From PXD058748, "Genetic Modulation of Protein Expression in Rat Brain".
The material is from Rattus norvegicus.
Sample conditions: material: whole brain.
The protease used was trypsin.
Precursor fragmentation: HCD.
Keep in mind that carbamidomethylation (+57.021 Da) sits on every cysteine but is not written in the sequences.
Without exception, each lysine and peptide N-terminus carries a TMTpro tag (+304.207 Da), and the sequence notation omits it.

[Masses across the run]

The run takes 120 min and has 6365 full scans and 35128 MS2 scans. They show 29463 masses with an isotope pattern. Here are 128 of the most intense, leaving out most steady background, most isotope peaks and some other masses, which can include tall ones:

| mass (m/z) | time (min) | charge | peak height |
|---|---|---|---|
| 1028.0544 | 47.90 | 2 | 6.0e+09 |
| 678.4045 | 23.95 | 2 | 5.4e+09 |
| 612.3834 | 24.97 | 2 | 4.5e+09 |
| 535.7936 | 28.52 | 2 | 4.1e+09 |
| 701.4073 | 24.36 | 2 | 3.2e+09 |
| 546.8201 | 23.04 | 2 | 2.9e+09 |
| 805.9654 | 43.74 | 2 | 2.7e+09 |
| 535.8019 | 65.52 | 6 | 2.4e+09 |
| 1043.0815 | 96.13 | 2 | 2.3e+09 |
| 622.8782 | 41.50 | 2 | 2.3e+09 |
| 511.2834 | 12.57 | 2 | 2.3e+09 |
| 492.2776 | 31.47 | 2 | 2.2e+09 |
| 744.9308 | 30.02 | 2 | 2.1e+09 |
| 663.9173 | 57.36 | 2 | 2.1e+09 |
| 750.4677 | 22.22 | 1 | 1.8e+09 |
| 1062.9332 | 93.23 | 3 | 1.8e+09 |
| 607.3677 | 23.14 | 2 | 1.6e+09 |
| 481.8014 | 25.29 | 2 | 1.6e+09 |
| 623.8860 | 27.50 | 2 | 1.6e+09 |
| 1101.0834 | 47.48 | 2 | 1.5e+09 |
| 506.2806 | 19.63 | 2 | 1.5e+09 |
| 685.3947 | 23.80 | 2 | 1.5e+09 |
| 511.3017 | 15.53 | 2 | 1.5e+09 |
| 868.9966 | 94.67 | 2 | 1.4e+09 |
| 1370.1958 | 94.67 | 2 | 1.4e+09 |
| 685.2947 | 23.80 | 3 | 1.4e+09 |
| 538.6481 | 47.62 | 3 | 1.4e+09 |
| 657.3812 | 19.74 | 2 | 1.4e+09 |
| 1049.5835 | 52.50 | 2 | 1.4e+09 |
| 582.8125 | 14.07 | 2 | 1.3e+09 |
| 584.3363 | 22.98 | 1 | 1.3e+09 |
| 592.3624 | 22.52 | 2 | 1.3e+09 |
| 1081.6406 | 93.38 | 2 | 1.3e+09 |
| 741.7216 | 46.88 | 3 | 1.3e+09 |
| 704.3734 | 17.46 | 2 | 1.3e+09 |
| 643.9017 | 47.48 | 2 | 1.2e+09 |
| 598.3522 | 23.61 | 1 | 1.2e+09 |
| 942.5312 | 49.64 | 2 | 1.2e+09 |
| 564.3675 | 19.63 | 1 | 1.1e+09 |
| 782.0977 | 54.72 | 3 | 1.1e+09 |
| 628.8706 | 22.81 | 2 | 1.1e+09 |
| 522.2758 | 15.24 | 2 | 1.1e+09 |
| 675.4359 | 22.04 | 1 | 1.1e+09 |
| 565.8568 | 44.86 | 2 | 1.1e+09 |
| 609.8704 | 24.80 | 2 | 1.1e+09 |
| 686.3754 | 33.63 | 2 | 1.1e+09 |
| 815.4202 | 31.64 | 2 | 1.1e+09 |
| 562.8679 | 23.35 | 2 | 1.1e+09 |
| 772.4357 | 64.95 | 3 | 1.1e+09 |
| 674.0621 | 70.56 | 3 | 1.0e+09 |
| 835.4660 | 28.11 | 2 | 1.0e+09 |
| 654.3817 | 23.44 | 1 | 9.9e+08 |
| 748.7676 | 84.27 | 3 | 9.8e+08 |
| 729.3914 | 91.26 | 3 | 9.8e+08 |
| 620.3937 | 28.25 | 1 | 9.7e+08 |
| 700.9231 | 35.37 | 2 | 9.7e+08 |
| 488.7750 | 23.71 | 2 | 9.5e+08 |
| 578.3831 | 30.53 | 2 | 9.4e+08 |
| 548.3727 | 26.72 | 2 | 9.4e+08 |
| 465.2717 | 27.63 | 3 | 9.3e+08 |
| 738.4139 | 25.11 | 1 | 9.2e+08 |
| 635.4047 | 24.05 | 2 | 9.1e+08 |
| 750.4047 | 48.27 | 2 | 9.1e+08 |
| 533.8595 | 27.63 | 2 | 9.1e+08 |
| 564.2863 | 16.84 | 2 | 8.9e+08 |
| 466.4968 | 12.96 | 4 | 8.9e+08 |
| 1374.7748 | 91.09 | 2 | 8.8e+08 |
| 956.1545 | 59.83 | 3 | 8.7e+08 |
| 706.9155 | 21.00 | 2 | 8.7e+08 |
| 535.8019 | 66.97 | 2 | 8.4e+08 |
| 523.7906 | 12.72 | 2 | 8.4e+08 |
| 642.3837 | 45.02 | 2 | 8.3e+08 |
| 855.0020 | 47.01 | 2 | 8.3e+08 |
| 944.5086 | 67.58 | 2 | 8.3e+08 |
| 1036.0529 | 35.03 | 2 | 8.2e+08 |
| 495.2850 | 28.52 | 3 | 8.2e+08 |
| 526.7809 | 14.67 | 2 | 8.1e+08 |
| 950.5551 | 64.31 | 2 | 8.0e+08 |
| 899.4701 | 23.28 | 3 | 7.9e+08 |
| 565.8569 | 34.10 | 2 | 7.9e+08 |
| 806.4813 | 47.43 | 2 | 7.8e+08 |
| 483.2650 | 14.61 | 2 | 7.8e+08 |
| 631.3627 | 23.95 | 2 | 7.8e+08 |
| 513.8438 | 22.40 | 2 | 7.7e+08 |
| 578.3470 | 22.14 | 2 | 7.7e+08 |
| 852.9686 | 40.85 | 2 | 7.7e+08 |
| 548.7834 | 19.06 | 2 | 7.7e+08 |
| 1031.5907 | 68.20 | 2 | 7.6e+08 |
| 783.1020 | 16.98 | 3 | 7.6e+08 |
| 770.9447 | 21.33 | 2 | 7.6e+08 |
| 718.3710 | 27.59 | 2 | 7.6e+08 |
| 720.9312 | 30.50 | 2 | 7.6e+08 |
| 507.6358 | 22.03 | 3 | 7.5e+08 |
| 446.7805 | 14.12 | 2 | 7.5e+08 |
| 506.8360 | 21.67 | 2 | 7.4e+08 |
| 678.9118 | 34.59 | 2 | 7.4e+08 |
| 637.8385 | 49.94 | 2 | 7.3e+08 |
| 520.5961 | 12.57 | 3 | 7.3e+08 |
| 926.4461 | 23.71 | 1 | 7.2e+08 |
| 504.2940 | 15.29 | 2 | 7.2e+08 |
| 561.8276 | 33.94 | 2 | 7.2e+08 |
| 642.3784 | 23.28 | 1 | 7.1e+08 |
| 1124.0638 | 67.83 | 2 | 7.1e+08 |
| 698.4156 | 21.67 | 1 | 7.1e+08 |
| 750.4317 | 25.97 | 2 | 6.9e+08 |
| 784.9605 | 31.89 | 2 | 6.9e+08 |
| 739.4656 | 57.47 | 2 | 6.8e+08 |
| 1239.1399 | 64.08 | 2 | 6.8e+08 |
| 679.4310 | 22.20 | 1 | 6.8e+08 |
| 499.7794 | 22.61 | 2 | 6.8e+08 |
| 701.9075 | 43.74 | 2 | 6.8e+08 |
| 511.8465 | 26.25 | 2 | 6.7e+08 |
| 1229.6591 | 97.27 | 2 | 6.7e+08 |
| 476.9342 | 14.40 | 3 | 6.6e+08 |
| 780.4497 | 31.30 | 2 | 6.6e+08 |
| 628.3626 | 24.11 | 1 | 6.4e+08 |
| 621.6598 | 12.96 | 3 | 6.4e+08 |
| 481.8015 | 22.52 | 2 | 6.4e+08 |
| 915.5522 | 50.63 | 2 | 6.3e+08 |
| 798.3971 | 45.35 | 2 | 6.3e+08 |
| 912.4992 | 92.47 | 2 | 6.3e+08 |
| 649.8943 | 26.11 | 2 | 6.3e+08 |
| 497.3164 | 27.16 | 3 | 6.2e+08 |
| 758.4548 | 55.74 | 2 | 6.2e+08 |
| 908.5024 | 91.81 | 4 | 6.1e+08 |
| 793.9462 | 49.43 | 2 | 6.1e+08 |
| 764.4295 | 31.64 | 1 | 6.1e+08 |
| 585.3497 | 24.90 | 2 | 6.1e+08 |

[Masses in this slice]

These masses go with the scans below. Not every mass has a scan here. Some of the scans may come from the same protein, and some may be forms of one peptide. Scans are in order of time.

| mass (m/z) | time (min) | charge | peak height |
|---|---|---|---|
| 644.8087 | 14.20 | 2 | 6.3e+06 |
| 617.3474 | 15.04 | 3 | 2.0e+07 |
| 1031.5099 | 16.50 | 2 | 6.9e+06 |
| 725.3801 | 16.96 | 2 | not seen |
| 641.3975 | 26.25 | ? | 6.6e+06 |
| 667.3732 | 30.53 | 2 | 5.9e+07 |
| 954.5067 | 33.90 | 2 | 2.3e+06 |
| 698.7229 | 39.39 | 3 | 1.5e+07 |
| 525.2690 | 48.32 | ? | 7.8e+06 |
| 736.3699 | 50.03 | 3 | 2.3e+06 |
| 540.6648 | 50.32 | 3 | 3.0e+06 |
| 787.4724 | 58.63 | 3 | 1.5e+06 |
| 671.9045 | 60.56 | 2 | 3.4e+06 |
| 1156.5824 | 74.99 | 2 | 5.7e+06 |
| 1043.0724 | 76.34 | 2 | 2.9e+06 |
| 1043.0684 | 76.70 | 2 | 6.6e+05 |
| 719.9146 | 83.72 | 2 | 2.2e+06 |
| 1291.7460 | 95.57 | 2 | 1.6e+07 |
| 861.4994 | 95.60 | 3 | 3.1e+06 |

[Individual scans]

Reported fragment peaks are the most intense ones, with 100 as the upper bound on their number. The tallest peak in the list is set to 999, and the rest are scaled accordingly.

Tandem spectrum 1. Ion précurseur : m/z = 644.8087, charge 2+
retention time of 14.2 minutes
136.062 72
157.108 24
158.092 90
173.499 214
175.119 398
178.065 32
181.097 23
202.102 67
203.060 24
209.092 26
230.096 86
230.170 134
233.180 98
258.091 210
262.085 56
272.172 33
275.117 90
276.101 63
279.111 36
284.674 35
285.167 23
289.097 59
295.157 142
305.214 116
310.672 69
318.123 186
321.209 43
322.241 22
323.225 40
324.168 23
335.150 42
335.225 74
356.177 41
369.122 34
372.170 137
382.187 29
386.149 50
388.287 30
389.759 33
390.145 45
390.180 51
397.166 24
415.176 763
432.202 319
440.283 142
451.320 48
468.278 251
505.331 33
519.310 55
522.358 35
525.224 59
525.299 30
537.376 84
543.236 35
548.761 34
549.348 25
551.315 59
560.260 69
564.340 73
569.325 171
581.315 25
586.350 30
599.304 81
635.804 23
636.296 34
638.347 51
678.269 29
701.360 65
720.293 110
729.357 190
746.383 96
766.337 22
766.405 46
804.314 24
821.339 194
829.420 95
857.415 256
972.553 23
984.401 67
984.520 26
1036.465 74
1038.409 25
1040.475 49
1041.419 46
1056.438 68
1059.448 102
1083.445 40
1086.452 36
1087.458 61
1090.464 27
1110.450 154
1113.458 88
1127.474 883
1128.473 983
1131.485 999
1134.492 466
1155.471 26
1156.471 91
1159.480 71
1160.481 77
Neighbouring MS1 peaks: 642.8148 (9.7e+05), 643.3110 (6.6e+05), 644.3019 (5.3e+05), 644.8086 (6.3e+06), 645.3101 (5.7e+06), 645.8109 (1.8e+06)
Assignments: 175.119 y1 | 335.150 y2 | 432.202 y3 | 560.260 y4 | 720.293 y5 | 821.339 y6 | 468.278 b1 | 569.325 b2 | 729.357 b3 | 857.415 b4 | 157.108 y1-H2O | 158.092 y1-NH3 | 318.123 y2-NH3 | 415.176 y3-NH3 | 543.236 y4-NH3 | 804.314 y6-NH3 | 551.315 b2-H2O | 440.283 a1 | 701.360 a3 | 829.420 a4 | 635.804 precursor-H2O^2 | 636.296 precursor-NH3^2 | 386.149 internal CQP | 390.145 internal TCQ | 305.214 tag ion
ID: YTCQPCR
Match confidence: 99%
Source protein: Dickkopf-related protein 3 (Q9ES33)

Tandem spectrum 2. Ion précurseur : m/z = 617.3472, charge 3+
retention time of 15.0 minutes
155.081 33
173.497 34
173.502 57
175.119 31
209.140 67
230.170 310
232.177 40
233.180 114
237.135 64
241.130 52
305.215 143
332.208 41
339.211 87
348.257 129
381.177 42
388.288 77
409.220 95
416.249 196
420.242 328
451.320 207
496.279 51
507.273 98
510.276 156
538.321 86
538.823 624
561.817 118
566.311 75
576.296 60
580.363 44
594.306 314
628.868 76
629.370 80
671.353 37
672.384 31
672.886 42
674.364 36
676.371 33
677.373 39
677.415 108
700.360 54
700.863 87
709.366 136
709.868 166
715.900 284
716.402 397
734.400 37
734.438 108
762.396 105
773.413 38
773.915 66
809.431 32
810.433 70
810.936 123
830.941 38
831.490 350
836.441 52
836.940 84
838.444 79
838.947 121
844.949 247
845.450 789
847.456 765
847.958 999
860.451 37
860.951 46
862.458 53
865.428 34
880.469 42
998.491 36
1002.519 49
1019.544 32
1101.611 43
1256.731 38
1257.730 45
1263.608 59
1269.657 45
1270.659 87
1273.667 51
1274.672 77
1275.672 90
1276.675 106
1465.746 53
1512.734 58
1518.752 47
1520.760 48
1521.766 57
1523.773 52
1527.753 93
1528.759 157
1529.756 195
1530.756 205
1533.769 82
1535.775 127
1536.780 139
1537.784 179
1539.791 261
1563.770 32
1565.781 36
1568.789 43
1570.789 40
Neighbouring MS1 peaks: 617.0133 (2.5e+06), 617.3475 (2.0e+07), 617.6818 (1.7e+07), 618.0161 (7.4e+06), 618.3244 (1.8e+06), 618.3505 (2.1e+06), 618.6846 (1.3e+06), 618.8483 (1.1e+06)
Assignments: 451.320 y1 | 580.363 y2 | 677.415 y3 | 339.211 y3^2 | 734.438 y4 | 831.490 y5 | 416.249 y5^2 | 1256.731 y9 | 628.868 y9^2 | 672.384 y10^2 | 715.900 y11^2 | 420.242 b1 | 507.273 b2 | 594.306 b3 | 762.396 b5 | 1019.544 b7 | 510.276 b7^2 | 700.360 b11^2 | 576.296 b3-H2O | 1002.519 b7-NH3 | 566.311 a3 | 734.400 a5 | 381.177 internal PGPE | 305.215 tag ion | 629.370 y9^2 M+1 | 672.886 y10^2 M+1 | 700.863 b11^2 M+1 | 716.402 y11^2 M+1 | 1257.730 y9 M+1
ID: DSSPATRPGPEK
Match confidence: 99%
Source protein: Centrosomal protein 170B (Cep170b, D4A1G8)

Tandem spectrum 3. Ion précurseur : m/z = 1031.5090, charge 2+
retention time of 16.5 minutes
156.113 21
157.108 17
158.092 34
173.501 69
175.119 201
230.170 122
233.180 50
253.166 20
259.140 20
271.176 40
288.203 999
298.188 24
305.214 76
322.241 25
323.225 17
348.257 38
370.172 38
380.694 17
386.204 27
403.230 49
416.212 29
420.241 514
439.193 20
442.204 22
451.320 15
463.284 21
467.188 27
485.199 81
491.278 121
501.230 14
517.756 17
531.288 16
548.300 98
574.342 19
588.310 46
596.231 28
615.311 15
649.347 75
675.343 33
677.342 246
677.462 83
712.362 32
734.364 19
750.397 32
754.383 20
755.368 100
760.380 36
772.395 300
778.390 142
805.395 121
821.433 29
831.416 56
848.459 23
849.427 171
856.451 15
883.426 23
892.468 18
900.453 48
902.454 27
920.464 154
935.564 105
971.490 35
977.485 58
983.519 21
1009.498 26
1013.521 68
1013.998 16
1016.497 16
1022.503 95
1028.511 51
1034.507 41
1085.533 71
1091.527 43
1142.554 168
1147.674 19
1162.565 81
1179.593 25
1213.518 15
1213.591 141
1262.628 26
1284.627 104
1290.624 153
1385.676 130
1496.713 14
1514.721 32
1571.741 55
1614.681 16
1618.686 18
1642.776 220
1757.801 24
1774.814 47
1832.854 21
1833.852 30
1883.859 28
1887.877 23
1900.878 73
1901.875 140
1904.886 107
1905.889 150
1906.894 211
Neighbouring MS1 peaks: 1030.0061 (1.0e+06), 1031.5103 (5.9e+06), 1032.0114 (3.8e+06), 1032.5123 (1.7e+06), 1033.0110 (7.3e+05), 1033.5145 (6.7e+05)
Assignments: 175.119 y1 | 288.203 y2 | 403.230 y3 | 531.288 y4 | 588.310 y5 | 675.343 y6 | 772.395 y7 | 900.453 y8 | 971.490 y9 | 1028.511 y10 | 1085.533 y11 | 1142.554 y12 | 1213.591 y13 | 1284.627 y14 | 1385.676 y15 | 1514.721 y16 | 1571.741 y17 | 1642.776 y18 | 420.241 b1 | 491.278 b2 | 548.300 b3 | 677.342 b4 | 778.390 b5 | 849.427 b6 | 920.464 b7 | 977.485 b8 | 1034.507 b9 | 1091.527 b10 | 1162.565 b11 | 1290.624 b12 | 1774.814 b17 | 157.108 y1-H2O | 158.092 y1-NH3 | 271.176 y2-NH3 | 386.204 y3-NH3 | 754.383 y7-H2O | 755.368 y7-NH3 | 883.426 y8-NH3 | 1496.713 y16-H2O | 760.380 b5-H2O | 831.416 b6-H2O | 902.454 b7-H2O | 1016.497 b9-H2O | 1757.801 b17-NH3 | 463.284 a2 | 649.347 a4 | 750.397 a5 | 821.433 a6 | 892.468 a7 | 1262.628 a12 | 1022.503 precursor-H2O^2 | 370.172 internal QPSG | 485.199 internal PSGQD | 305.214 tag ion
ID: DAGETAAGGGAQPSGQDLR
Match confidence: 99%
Source protein: Tubby protein homolog (Tub, O88808)

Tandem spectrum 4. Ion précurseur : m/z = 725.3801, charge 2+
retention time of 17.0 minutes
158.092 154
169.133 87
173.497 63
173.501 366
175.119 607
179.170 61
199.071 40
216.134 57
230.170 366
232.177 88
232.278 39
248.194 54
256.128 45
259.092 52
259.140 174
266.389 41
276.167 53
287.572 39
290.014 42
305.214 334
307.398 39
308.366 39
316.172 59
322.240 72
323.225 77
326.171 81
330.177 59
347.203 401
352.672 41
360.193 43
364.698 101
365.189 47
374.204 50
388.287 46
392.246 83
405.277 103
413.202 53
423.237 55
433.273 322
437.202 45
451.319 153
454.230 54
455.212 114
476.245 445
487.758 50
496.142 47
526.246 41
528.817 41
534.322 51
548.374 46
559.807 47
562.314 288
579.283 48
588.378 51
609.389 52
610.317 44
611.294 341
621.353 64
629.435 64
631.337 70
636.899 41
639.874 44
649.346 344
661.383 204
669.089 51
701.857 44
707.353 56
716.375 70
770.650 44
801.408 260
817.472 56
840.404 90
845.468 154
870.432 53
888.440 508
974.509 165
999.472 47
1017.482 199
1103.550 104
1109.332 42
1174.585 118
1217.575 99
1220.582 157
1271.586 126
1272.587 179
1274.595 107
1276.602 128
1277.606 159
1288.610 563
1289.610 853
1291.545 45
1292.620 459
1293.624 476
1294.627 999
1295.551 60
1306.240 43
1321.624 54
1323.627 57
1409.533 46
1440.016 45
Assignments: 175.119 y1 | 276.167 y2 | 347.203 y3 | 476.245 y4 | 801.408 y7 | 888.440 y8 | 1017.482 y9 | 433.273 b1 | 562.314 b2 | 649.346 b3 | 845.468 b5 | 974.509 b6 | 1103.550 b7 | 1174.585 b8 | 158.092 y1-NH3 | 259.140 y2-NH3 | 330.177 y3-NH3 | 870.432 y8-H2O | 999.472 y9-H2O | 631.337 b3-H2O | 405.277 a1 | 534.322 a2 | 621.353 a3 | 817.472 a5 | 716.375 precursor-H2O^2 | 326.171 internal PVE | 413.202 internal ESPV | 455.212 internal PVEE | 526.246 internal PVEEA | 305.214 tag ion
ID: QESPVEEATR
Match confidence: 99%
Source protein: RCG51505, isoform CRA_a (Palm3, A6IYB5)

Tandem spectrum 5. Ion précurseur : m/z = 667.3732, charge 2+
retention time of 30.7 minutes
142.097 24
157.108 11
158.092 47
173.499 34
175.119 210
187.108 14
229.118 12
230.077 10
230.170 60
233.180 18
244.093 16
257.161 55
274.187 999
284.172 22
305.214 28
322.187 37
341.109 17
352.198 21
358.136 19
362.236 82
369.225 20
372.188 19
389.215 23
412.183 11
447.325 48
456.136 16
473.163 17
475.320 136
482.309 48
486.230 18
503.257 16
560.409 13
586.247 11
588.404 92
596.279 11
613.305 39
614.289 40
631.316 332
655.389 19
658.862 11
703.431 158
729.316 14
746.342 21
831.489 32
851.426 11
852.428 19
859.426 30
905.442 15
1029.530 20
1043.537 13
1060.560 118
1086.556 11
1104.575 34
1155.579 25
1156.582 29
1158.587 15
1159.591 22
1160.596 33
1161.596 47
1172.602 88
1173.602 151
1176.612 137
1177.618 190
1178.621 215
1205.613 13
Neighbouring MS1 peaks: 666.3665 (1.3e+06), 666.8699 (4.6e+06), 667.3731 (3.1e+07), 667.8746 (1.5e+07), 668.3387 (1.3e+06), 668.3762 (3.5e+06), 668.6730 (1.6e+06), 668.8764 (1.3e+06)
Assignments: 175.119 y1 | 274.187 y2 | 389.215 y3 | 503.257 y4 | 631.316 y5 | 746.342 y6 | 859.426 y7 | 362.236 b1 | 475.320 b2 | 588.404 b3 | 703.431 b4 | 831.489 b5 | 1060.560 b7 | 157.108 y1-H2O | 158.092 y1-NH3 | 257.161 y2-NH3 | 372.188 y3-NH3 | 486.230 y4-NH3 | 613.305 y5-H2O | 614.289 y5-NH3 | 729.316 y6-NH3 | 1043.537 b7-NH3 | 447.325 a2 | 560.409 a3 | 658.862 precursor-NH3^2 | 229.118 internal LD | 230.077 internal ND | 244.093 internal DQ | 358.136 internal DQN | 473.163 internal DQND | 305.214 tag ion
ID: GILDQNDVR
Match confidence: 99%
Source protein: Prostamide/prostaglandin F synthase (Prxl2b, D3ZVR7)

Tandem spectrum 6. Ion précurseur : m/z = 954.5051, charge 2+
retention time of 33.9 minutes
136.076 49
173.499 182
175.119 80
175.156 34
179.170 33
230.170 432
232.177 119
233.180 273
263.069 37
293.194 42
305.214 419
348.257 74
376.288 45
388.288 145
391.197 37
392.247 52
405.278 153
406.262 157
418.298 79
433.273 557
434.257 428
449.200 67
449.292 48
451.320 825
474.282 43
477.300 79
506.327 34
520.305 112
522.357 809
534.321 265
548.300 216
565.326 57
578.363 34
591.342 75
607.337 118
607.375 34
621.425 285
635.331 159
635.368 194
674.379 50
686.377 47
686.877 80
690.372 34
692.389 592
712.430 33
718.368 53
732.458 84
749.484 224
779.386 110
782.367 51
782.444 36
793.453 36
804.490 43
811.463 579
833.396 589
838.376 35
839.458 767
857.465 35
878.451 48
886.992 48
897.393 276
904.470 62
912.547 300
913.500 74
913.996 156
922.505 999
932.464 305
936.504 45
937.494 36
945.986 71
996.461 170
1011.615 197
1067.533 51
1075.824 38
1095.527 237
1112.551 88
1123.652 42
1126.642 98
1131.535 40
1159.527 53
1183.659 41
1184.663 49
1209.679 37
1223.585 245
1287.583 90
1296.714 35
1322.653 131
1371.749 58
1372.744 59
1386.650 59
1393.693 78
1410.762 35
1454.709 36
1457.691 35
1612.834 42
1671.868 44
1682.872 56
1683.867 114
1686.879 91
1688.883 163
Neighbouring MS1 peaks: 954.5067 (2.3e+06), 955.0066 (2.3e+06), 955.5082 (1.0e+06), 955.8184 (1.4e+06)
Assignments: 451.320 y1 | 522.357 y2 | 621.425 y3 | 749.484 y4 | 912.547 y5 | 1011.615 y6 | 1126.642 y7 | 434.257 b1 | 548.300 b2 | 635.331 b3 | 782.367 b4 | 897.393 b5 | 996.461 b6 | 1159.527 b7 | 1287.583 b8 | 1386.650 b9 | 1457.691 b10 | 732.458 y4-NH3 | 1209.679 y8-CH4SO | 1296.714 y9-CH4SO | 1410.762 y10-CH4SO | 718.368 b4-CH4SO | 833.396 b5-CH4SO | 932.464 b6-CH4SO | 1095.527 b7-CH4SO | 1223.585 b8-CH4SO | 1322.653 b9-CH4SO | 1393.693 b10-CH4SO | 406.262 a1 | 520.305 a2 | 607.337 a3 | 1131.535 a7 | 922.505 precursor-CH4SO^2 | 945.986 precursor-NH3^2 | 391.197 internal VYQ | 136.076 immonium Y | 305.214 tag ion
ID: ENSM(ox)DVYQVAK
Match confidence: 99%
Source protein: Receptor-type tyrosine-protein phosphatase zeta (Ptprz1, Q62656)

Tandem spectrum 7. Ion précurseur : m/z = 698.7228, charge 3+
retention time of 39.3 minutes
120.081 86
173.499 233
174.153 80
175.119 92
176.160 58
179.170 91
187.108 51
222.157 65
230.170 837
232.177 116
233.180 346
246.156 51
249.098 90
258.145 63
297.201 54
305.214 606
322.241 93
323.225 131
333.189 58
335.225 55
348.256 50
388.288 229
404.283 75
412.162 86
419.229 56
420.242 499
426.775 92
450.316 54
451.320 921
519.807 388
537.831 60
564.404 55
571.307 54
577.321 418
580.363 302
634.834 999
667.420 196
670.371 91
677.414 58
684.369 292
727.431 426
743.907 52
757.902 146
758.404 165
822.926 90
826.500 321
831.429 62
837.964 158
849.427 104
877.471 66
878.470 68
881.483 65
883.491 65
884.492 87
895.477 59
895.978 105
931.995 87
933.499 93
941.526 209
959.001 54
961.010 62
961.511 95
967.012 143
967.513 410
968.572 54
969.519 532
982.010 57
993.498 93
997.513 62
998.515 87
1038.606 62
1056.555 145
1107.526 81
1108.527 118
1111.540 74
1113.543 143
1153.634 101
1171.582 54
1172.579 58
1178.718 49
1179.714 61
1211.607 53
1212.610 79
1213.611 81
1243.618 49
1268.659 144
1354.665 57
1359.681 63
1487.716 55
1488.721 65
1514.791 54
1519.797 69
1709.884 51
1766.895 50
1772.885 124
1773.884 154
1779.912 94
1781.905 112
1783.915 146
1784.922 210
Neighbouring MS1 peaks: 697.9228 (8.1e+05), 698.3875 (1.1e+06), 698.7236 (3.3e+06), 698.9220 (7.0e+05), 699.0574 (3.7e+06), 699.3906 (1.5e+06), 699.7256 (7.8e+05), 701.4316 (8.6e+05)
Assignments: 451.320 y1 | 580.363 y2 | 727.431 y3 | 826.500 y4 | 941.526 y5 | 1056.555 y6 | 1171.582 y7 | 837.964 y9^2 | 420.242 b1 | 426.775 b2^2 | 1038.606 b4 | 519.807 b4^2 | 1153.634 b5 | 577.321 b5^2 | 1268.659 b6 | 634.834 b6^2 | 684.369 b7^2 | 1514.791 b8 | 757.902 b8^2 | 120.081 immonium F | 305.214 tag ion | 758.404 b8^2 M+1 | 1172.579 y7 M+1
ID: DKADDDVFEK
Match confidence: 99%
Source protein: Eukaryotic translation initiation factor 4 gamma, 3 (Eif4g3, A0A8I6A378)

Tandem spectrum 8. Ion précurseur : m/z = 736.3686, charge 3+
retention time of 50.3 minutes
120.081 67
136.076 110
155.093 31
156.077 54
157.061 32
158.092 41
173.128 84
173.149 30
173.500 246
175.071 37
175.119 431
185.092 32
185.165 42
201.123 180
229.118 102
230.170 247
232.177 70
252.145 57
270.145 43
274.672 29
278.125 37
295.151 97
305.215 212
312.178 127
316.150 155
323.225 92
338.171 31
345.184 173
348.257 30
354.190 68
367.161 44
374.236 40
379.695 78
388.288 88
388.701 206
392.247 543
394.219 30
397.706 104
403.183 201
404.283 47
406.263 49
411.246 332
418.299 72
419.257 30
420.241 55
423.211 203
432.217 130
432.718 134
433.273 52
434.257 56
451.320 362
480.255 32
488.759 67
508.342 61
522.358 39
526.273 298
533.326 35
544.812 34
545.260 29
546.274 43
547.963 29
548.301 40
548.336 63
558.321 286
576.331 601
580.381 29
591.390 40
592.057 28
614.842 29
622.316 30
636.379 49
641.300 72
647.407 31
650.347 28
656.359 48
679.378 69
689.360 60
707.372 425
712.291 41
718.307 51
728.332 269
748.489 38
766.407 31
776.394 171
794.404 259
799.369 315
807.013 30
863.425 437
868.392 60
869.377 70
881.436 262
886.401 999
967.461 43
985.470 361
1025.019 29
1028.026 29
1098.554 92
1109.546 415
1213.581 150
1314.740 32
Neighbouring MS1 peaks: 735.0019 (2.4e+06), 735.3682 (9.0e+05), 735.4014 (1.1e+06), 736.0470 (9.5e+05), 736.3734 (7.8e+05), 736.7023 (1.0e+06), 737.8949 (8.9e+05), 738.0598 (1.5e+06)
Assignments: 175.119 y1 | 312.178 y2 | 411.246 y3 | 526.273 y4 | 641.300 y5 | 728.332 y6 | 799.369 y7 | 886.401 y8 | 985.470 y9 | 1098.554 y10 | 1213.581 y11 | 392.247 b1 | 576.331 b3 | 707.372 b4 | 794.404 b5 | 881.436 b6 | 1109.546 b8 | 158.092 y1-NH3 | 295.151 y2-NH3 | 394.219 y3-NH3 | 868.392 y8-H2O | 869.377 y8-NH3 | 967.461 y9-H2O | 558.321 b3-H2O | 689.360 b4-H2O | 776.394 b5-H2O | 863.425 b6-H2O | 548.336 a3 | 679.378 a4 | 766.407 a5 | 157.061 internal SS-H2O | 173.128 internal SI-CO | 175.071 internal SS | 185.092 internal PS | 201.123 internal SI | 229.118 internal ID | 316.150 internal SID | 403.183 internal SSID | 305.215 tag ion
ID: SPSMSSIDLVSASDDVHR
Match confidence: 99%
Source protein: Ceramide transfer protein (Cert1, D4ACN6)

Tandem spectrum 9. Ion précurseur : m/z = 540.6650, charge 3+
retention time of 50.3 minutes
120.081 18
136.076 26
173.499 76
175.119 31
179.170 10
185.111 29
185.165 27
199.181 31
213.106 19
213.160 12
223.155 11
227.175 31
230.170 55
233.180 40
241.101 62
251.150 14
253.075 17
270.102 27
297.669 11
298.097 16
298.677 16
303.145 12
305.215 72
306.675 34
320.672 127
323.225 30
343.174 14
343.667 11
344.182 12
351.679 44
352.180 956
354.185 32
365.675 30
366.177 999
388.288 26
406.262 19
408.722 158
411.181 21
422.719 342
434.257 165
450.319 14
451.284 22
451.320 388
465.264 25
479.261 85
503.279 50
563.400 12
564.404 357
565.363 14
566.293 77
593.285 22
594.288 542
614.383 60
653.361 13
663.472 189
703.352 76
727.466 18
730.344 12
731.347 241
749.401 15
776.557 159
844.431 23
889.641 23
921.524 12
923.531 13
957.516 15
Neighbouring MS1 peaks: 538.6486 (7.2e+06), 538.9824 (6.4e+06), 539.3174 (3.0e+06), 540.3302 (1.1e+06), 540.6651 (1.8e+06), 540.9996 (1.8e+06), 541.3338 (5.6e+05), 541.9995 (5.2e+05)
Assignments: 451.320 y1 | 564.404 y2 | 663.472 y3 | 776.557 y4 | 889.641 y5 | 434.257 b1 | 594.288 b2 | 731.347 b3 | 366.177 b3^2 | 844.431 b4 | 422.719 b4^2 | 957.516 b5 | 479.261 b5^2 | 406.262 a1 | 566.293 a2 | 703.352 a3 | 185.165 internal LV-CO | 199.181 internal LL-CO | 213.160 internal LV | 223.155 internal HL-CO | 227.175 internal LL | 251.150 internal HL | 270.102 internal CH-CO | 298.097 internal CH | 411.181 internal CHL | 305.215 tag ion
ID: ECHLLVLK
Match confidence: 99%
Source protein: CCR4-NOT transcription complex, subunit 1 (Cnot1, G3V7M0)

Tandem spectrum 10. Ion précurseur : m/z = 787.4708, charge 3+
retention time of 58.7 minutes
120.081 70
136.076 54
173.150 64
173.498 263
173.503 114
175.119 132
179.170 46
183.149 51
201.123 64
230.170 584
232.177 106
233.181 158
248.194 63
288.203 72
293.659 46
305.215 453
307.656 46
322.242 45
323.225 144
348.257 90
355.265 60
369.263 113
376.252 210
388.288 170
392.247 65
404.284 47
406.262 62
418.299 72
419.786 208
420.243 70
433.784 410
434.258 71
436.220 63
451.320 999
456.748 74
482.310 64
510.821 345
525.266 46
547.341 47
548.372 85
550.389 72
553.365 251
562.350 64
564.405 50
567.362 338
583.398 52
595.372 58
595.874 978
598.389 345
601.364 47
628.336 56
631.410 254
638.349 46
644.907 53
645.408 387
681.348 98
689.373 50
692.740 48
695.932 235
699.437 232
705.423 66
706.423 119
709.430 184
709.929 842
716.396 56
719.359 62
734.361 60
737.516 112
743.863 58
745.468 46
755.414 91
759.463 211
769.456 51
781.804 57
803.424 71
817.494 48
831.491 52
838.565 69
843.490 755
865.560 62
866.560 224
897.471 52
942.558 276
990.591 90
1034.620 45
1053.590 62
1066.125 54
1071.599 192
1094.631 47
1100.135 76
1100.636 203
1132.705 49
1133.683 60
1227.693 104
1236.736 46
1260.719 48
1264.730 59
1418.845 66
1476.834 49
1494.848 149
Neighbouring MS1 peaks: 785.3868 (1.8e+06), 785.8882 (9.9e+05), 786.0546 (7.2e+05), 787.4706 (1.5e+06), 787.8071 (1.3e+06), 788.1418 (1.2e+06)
Assignments: 451.320 y1 | 598.389 y2 | 699.437 y3 | 843.490 y5 | 942.558 y6 | 1071.599 y7 | 1227.693 y9 | 1494.848 y12 | 737.516 b1 | 369.263 b1^2 | 866.560 b2 | 433.784 b2^2 | 482.310 b3^2 | 510.821 b4^2 | 567.362 b5^2 | 595.874 b6^2 | 645.408 b7^2 | 1418.845 b8 | 709.929 b8^2 | 759.463 b9^2 | 831.491 b11^2 | 1053.590 y7-H2O | 1476.834 y12-H2O | 838.565 a2 | 781.804 precursor-NH3^3 | 120.081 immonium F | 305.215 tag ion
ID: KEPGLGVEVGSTFK
Match confidence: 99%
Source protein: PNMA family member 8A (Pnma8a, A0ABK0LV36)

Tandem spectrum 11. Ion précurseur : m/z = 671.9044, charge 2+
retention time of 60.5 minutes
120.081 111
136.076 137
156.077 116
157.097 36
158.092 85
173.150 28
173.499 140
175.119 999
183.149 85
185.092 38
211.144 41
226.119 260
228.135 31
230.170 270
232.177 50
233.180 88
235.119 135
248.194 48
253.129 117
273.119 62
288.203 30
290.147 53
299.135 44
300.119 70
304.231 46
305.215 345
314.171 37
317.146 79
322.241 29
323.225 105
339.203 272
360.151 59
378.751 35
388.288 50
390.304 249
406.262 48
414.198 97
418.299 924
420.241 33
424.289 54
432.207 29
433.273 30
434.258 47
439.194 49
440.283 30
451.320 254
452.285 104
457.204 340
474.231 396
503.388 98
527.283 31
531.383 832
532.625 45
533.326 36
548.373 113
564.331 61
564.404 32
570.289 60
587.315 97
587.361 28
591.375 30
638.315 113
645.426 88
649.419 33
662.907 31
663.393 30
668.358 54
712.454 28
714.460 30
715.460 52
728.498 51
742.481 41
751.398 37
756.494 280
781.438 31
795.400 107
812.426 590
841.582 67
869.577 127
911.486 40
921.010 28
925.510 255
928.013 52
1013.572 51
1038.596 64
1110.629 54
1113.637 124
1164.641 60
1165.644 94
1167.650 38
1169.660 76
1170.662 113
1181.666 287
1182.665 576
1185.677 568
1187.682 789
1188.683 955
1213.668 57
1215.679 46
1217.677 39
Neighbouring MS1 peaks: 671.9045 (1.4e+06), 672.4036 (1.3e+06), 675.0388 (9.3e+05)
Assignments: 175.119 y1 | 290.147 y2 | 474.231 y4 | 587.315 y5 | 812.426 y7 | 925.510 y8 | 418.299 b1 | 531.383 b2 | 756.494 b4 | 869.577 b5 | 158.092 y1-NH3 | 273.119 y2-NH3 | 360.151 y3-NH3 | 457.204 y4-NH3 | 570.289 y5-NH3 | 795.400 y7-NH3 | 390.304 a1 | 503.388 a2 | 728.498 a4 | 841.582 a5 | 663.393 precursor-NH3^2 | 300.119 internal PSD | 339.203 internal LPQ | 452.285 internal LPQL | 638.315 internal PQLPSD | 305.215 tag ion
ID: LLPQLPSDR
Match confidence: 98%
Source protein: Centrosomal protein 170B (Cep170b, D4A1G8)

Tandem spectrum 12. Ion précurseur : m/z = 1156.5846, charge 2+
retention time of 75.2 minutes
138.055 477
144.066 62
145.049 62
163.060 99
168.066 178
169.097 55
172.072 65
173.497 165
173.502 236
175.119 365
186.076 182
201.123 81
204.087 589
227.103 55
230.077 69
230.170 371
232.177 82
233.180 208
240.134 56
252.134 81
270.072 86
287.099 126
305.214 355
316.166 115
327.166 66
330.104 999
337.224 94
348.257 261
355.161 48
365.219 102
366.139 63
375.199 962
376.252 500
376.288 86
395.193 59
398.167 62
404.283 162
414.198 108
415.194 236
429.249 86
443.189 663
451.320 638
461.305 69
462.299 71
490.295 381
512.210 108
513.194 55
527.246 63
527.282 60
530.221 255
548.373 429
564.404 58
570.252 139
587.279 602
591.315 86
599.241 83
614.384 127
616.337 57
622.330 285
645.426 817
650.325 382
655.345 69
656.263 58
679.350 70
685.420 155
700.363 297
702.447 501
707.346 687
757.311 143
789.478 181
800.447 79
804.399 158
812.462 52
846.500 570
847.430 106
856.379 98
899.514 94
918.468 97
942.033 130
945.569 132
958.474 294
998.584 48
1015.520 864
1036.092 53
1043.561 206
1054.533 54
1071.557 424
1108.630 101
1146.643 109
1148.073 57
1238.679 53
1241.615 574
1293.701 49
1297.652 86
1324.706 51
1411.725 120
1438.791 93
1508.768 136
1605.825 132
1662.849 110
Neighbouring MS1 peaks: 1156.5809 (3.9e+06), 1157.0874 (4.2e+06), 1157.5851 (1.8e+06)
Assignments: 175.119 y1 | 375.199 y3 | 587.279 y5 | 700.363 y6 | 847.430 y7 | 918.468 y8 | 1015.520 y9 | 1241.615 y11 | 1411.725 y13 | 1508.768 y14 | 1605.825 y15 | 1662.849 y16 | 376.252 b1 | 490.295 b2 | 650.325 b3 | 707.346 b4 | 804.399 b5 | 958.474 b7 | 1071.557 b8 | 1297.652 b10 | 570.252 y5-NH3 | 1054.533 b8-NH3 | 348.257 a1 | 462.299 a2 | 622.330 a3 | 679.350 a4 | 1043.561 a8 | 1148.073 precursor-NH3^2 | 252.134 internal GPP | 316.166 internal PAF | 365.219 internal PPGL | 395.193 internal PEPA | 429.249 internal PAFL | 591.315 internal PPGLPE | 655.345 internal PEPAFL | 305.214 tag ion
ID: ANCGPPGLPEPAFLPDAER
Match confidence: 99%
Source protein: Centrosomal protein 170B (Cep170b, D4A1G8)

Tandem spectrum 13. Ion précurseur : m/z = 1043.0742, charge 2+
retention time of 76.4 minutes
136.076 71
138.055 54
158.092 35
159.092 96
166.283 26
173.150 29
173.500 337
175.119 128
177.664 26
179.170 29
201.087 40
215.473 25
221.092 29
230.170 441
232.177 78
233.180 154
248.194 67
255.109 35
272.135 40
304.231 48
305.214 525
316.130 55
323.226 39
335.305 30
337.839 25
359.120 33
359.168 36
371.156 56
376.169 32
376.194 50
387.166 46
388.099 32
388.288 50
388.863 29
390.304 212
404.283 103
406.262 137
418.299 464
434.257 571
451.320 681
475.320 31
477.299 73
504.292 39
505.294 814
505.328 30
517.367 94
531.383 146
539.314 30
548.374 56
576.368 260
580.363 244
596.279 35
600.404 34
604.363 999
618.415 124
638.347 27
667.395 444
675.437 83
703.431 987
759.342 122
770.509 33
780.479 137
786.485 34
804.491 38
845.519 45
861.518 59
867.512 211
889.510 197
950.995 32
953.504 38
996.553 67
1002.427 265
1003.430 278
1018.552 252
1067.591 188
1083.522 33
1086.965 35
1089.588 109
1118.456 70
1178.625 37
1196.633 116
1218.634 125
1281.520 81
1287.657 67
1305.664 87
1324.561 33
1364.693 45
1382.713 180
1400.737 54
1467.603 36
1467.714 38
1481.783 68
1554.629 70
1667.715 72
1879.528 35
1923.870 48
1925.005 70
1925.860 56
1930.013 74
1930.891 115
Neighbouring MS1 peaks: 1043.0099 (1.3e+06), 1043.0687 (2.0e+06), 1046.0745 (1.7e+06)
Assignments: 451.320 y1 | 580.363 y2 | 667.395 y3 | 780.479 y4 | 867.512 y5 | 996.553 y6 | 1067.591 y7 | 1196.633 y8 | 1382.713 y9 | 1481.783 y10 | 434.257 b1 | 505.294 b2 | 604.363 b3 | 703.431 b4 | 889.510 b5 | 1018.552 b6 | 1089.588 b7 | 1218.634 b8 | 1305.664 b9 | 1178.625 y8-H2O | 1364.693 y9-H2O | 1287.657 b9-H2O | 1400.737 b10-H2O | 406.262 a1 | 477.299 a2 | 576.368 a3 | 675.437 a4 | 861.518 a5 | 201.087 internal EA | 316.130 internal WE | 387.166 internal WEA | 159.092 immonium W | 305.214 tag ion
ID: EAVVWEAESLSEK
Match confidence: 99%
Source protein: Nucleolar protein 6 (Nol6, A0A0G2QC27)
Further peaks fit a co-eluting peptide: LISWYDNEYGYSNR/2 at m/z 1042.50, with 175.119 y1 | 376.194 y3 | 531.383 b2 | 596.279 y5 | 618.415 b3 | 759.342 y6 | 804.491 b4 | 1002.427 y8

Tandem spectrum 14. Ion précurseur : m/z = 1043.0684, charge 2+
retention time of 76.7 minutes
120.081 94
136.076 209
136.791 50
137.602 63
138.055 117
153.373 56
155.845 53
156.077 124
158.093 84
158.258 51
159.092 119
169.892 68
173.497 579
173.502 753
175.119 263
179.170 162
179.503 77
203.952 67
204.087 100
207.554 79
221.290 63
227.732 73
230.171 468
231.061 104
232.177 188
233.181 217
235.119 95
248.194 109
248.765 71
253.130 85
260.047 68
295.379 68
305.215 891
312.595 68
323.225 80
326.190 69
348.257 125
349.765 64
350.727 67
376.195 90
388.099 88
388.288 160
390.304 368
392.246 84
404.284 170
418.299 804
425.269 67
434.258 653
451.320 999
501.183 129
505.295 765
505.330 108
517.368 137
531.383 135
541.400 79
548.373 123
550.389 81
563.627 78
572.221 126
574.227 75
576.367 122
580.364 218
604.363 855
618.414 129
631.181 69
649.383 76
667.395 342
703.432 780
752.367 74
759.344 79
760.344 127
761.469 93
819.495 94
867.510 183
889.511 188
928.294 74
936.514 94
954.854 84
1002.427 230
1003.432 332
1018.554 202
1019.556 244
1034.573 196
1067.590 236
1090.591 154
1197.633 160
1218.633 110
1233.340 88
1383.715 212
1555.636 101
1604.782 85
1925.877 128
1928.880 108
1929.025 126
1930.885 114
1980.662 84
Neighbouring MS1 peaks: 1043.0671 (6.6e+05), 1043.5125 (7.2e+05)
The same precursor as scan 13 and at about the same time. Shared peaks include that scan's b5, b6, b8, y1, y2, y3, y5 and y7.
Assignments: 451.320 y1 | 580.364 y2 | 667.395 y3 | 867.510 y5 | 1067.590 y7 | 434.258 b1 | 505.295 b2 | 604.363 b3 | 703.432 b4 | 889.511 b5 | 1018.554 b6 | 1218.633 b8 | 649.383 y3-H2O | 576.367 a3 | 159.092 immonium W | 305.215 tag ion | 1019.556 b6 M+1
ID: EAVVWEAESLSEK
Match confidence: 99%
Source protein: Nucleolar protein 6 (Nol6, A0A0G2QC27)
Further peaks fit a co-eluting peptide: LISWYDNEYGYSNR/2 at m/z 1042.51, with 175.119 y1 | 376.195 y3 | 531.383 b2 | 618.414 b3 | 759.344 y6 | 1002.427 y8

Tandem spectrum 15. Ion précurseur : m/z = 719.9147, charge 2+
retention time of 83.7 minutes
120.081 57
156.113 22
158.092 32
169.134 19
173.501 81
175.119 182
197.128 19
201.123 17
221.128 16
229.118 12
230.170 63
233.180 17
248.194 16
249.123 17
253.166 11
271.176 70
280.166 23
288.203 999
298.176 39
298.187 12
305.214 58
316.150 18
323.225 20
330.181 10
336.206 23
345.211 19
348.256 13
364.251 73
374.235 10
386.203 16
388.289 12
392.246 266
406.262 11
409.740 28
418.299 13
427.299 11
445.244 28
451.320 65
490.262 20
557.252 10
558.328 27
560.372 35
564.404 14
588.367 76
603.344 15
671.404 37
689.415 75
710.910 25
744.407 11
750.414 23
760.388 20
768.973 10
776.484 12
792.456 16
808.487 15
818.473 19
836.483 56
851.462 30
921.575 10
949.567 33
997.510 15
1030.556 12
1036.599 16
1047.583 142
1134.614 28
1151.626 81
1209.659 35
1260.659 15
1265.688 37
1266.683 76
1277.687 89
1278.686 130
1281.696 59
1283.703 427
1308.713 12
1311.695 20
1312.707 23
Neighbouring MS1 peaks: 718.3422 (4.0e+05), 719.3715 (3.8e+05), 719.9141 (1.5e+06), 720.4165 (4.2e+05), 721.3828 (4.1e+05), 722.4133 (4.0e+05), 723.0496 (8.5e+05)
Assignments: 175.119 y1 | 288.203 y2 | 490.262 y4 | 603.344 y5 | 750.414 y6 | 851.462 y7 | 1047.583 y9 | 392.246 b1 | 588.367 b3 | 689.415 b4 | 836.483 b5 | 949.567 b6 | 1036.599 b7 | 1151.626 b8 | 158.092 y1-NH3 | 271.176 y2-NH3 | 386.203 y3-NH3 | 1030.556 y9-NH3 | 671.404 b4-H2O | 818.473 b5-H2O | 364.251 a1 | 560.372 a3 | 808.487 a5 | 921.575 a6 | 710.910 precursor-H2O^2 | 169.134 internal PV-CO | 197.128 internal PV | 201.123 internal VT | 221.128 internal TF-CO | 229.118 internal DL | 249.123 internal TF | 280.166 internal PVT-H2O | 298.176 internal PVT | 316.150 internal LSD | 445.244 internal PVTF | 558.328 internal PVTFL | 120.081 immonium F | 305.214 tag ion
ID: SPVTFLSDLR
Match confidence: 99%
Source protein: CCR4-NOT transcription complex, subunit 1 (Cnot1, G3V7M0)

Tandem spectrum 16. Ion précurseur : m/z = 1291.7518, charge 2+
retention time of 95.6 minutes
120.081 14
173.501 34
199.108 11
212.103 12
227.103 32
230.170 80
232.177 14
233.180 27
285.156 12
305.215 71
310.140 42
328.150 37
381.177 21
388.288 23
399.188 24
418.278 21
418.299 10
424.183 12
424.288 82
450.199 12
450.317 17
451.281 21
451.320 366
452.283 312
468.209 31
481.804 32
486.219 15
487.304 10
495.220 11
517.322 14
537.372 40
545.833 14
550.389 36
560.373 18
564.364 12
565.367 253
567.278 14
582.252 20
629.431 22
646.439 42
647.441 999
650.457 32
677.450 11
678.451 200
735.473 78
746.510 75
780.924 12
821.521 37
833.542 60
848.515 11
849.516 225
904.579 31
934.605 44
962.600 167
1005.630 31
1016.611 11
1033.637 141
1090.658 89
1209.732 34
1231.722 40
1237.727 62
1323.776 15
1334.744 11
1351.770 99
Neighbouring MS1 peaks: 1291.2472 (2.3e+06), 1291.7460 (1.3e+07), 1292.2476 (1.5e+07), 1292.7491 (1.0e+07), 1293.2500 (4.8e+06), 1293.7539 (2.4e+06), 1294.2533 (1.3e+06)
Assignments: 451.320 y1 | 550.389 y2 | 647.441 y3 | 746.510 y4 | 833.542 y5 | 904.579 y6 | 1005.630 y7 | 1231.722 y9 | 452.283 b1 | 565.367 b2 | 678.451 b3 | 735.473 b4 | 849.516 b5 | 962.600 b6 | 1033.637 b7 | 1090.658 b8 | 1237.727 b9 | 1351.770 b10 | 629.431 y3-H2O | 1016.611 b7-NH3 | 1334.744 b10-NH3 | 424.288 a1 | 537.372 a2 | 650.457 a3 | 821.521 a5 | 934.605 a6 | 1209.732 a9 | 1323.776 a10 | 199.108 internal PE-CO | 212.103 internal NP | 227.103 internal PE | 285.156 internal LGN | 310.140 internal PET-H2O | 328.150 internal PET | 399.188 internal PETA | 486.219 internal PETAS | 120.081 immonium F | 305.215 tag ion
ID: FLLGNLAGFNPETASVPVK
Match confidence: 99%
Source protein: Isoleucine--tRNA ligase, mitochondrial (Iars2, A0A0G2K261)

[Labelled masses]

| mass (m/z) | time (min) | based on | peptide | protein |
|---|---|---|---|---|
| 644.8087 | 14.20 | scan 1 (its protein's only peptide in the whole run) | YTCQPCR | Dickkopf-related protein 3 (Q9ES33) (rests on one peptide) |
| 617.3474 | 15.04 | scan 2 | DSSPATRPGPEK | Cep170b |
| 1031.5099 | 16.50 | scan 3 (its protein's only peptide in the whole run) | DAGETAAGGGAQPSGQDLR | Tub (rests on one peptide) |
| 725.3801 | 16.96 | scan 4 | QESPVEEATR | Palm3 |
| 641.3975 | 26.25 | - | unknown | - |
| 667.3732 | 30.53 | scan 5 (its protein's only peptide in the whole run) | GILDQNDVR | Prxl2b (rests on one peptide) |
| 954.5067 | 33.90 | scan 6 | ENSM(ox)DVYQVAK | Ptprz1 |
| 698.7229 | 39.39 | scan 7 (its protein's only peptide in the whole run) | DKADDDVFEK | Eif4g3 (rests on one peptide) |
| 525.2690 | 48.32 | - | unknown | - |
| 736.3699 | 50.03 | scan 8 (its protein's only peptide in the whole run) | SPSMSSIDLVSASDDVHR | Cert1 (rests on one peptide) |
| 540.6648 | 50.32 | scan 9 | ECHLLVLK | Cnot1 |
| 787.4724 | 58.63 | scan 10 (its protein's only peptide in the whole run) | KEPGLGVEVGSTFK | Pnma8a (rests on one peptide) |
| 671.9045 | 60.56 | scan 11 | LLPQLPSDR | Cep170b |
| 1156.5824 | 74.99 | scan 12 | ANCGPPGLPEPAFLPDAER | Cep170b |
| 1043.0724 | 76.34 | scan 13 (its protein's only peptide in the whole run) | EAVVWEAESLSEK | Nol6 (rests on one peptide) |
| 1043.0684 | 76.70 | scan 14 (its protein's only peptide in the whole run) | EAVVWEAESLSEK | Nol6 (rests on one peptide) |
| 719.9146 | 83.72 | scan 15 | SPVTFLSDLR | Cnot1 |
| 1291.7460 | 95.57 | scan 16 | FLLGNLAGFNPETASVPVK | Iars2 |
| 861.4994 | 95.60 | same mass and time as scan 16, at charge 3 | FLLGNLAGFNPETASVPVK | Iars2 |

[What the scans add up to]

- Scans 2, 11 and 12: 3 peptides of Centrosomal protein 170B (Cep170b, D4A1G8). These scans cover residues 508-519, 698-706 and 1554-1572 of its 1575 residues.
- Scans 9 and 15: 2 peptides of CCR4-NOT transcription complex, subunit 1 (Cnot1, G3V7M0). These scans cover residues 1686-1693 and 2188-2197 of its 2376 residues.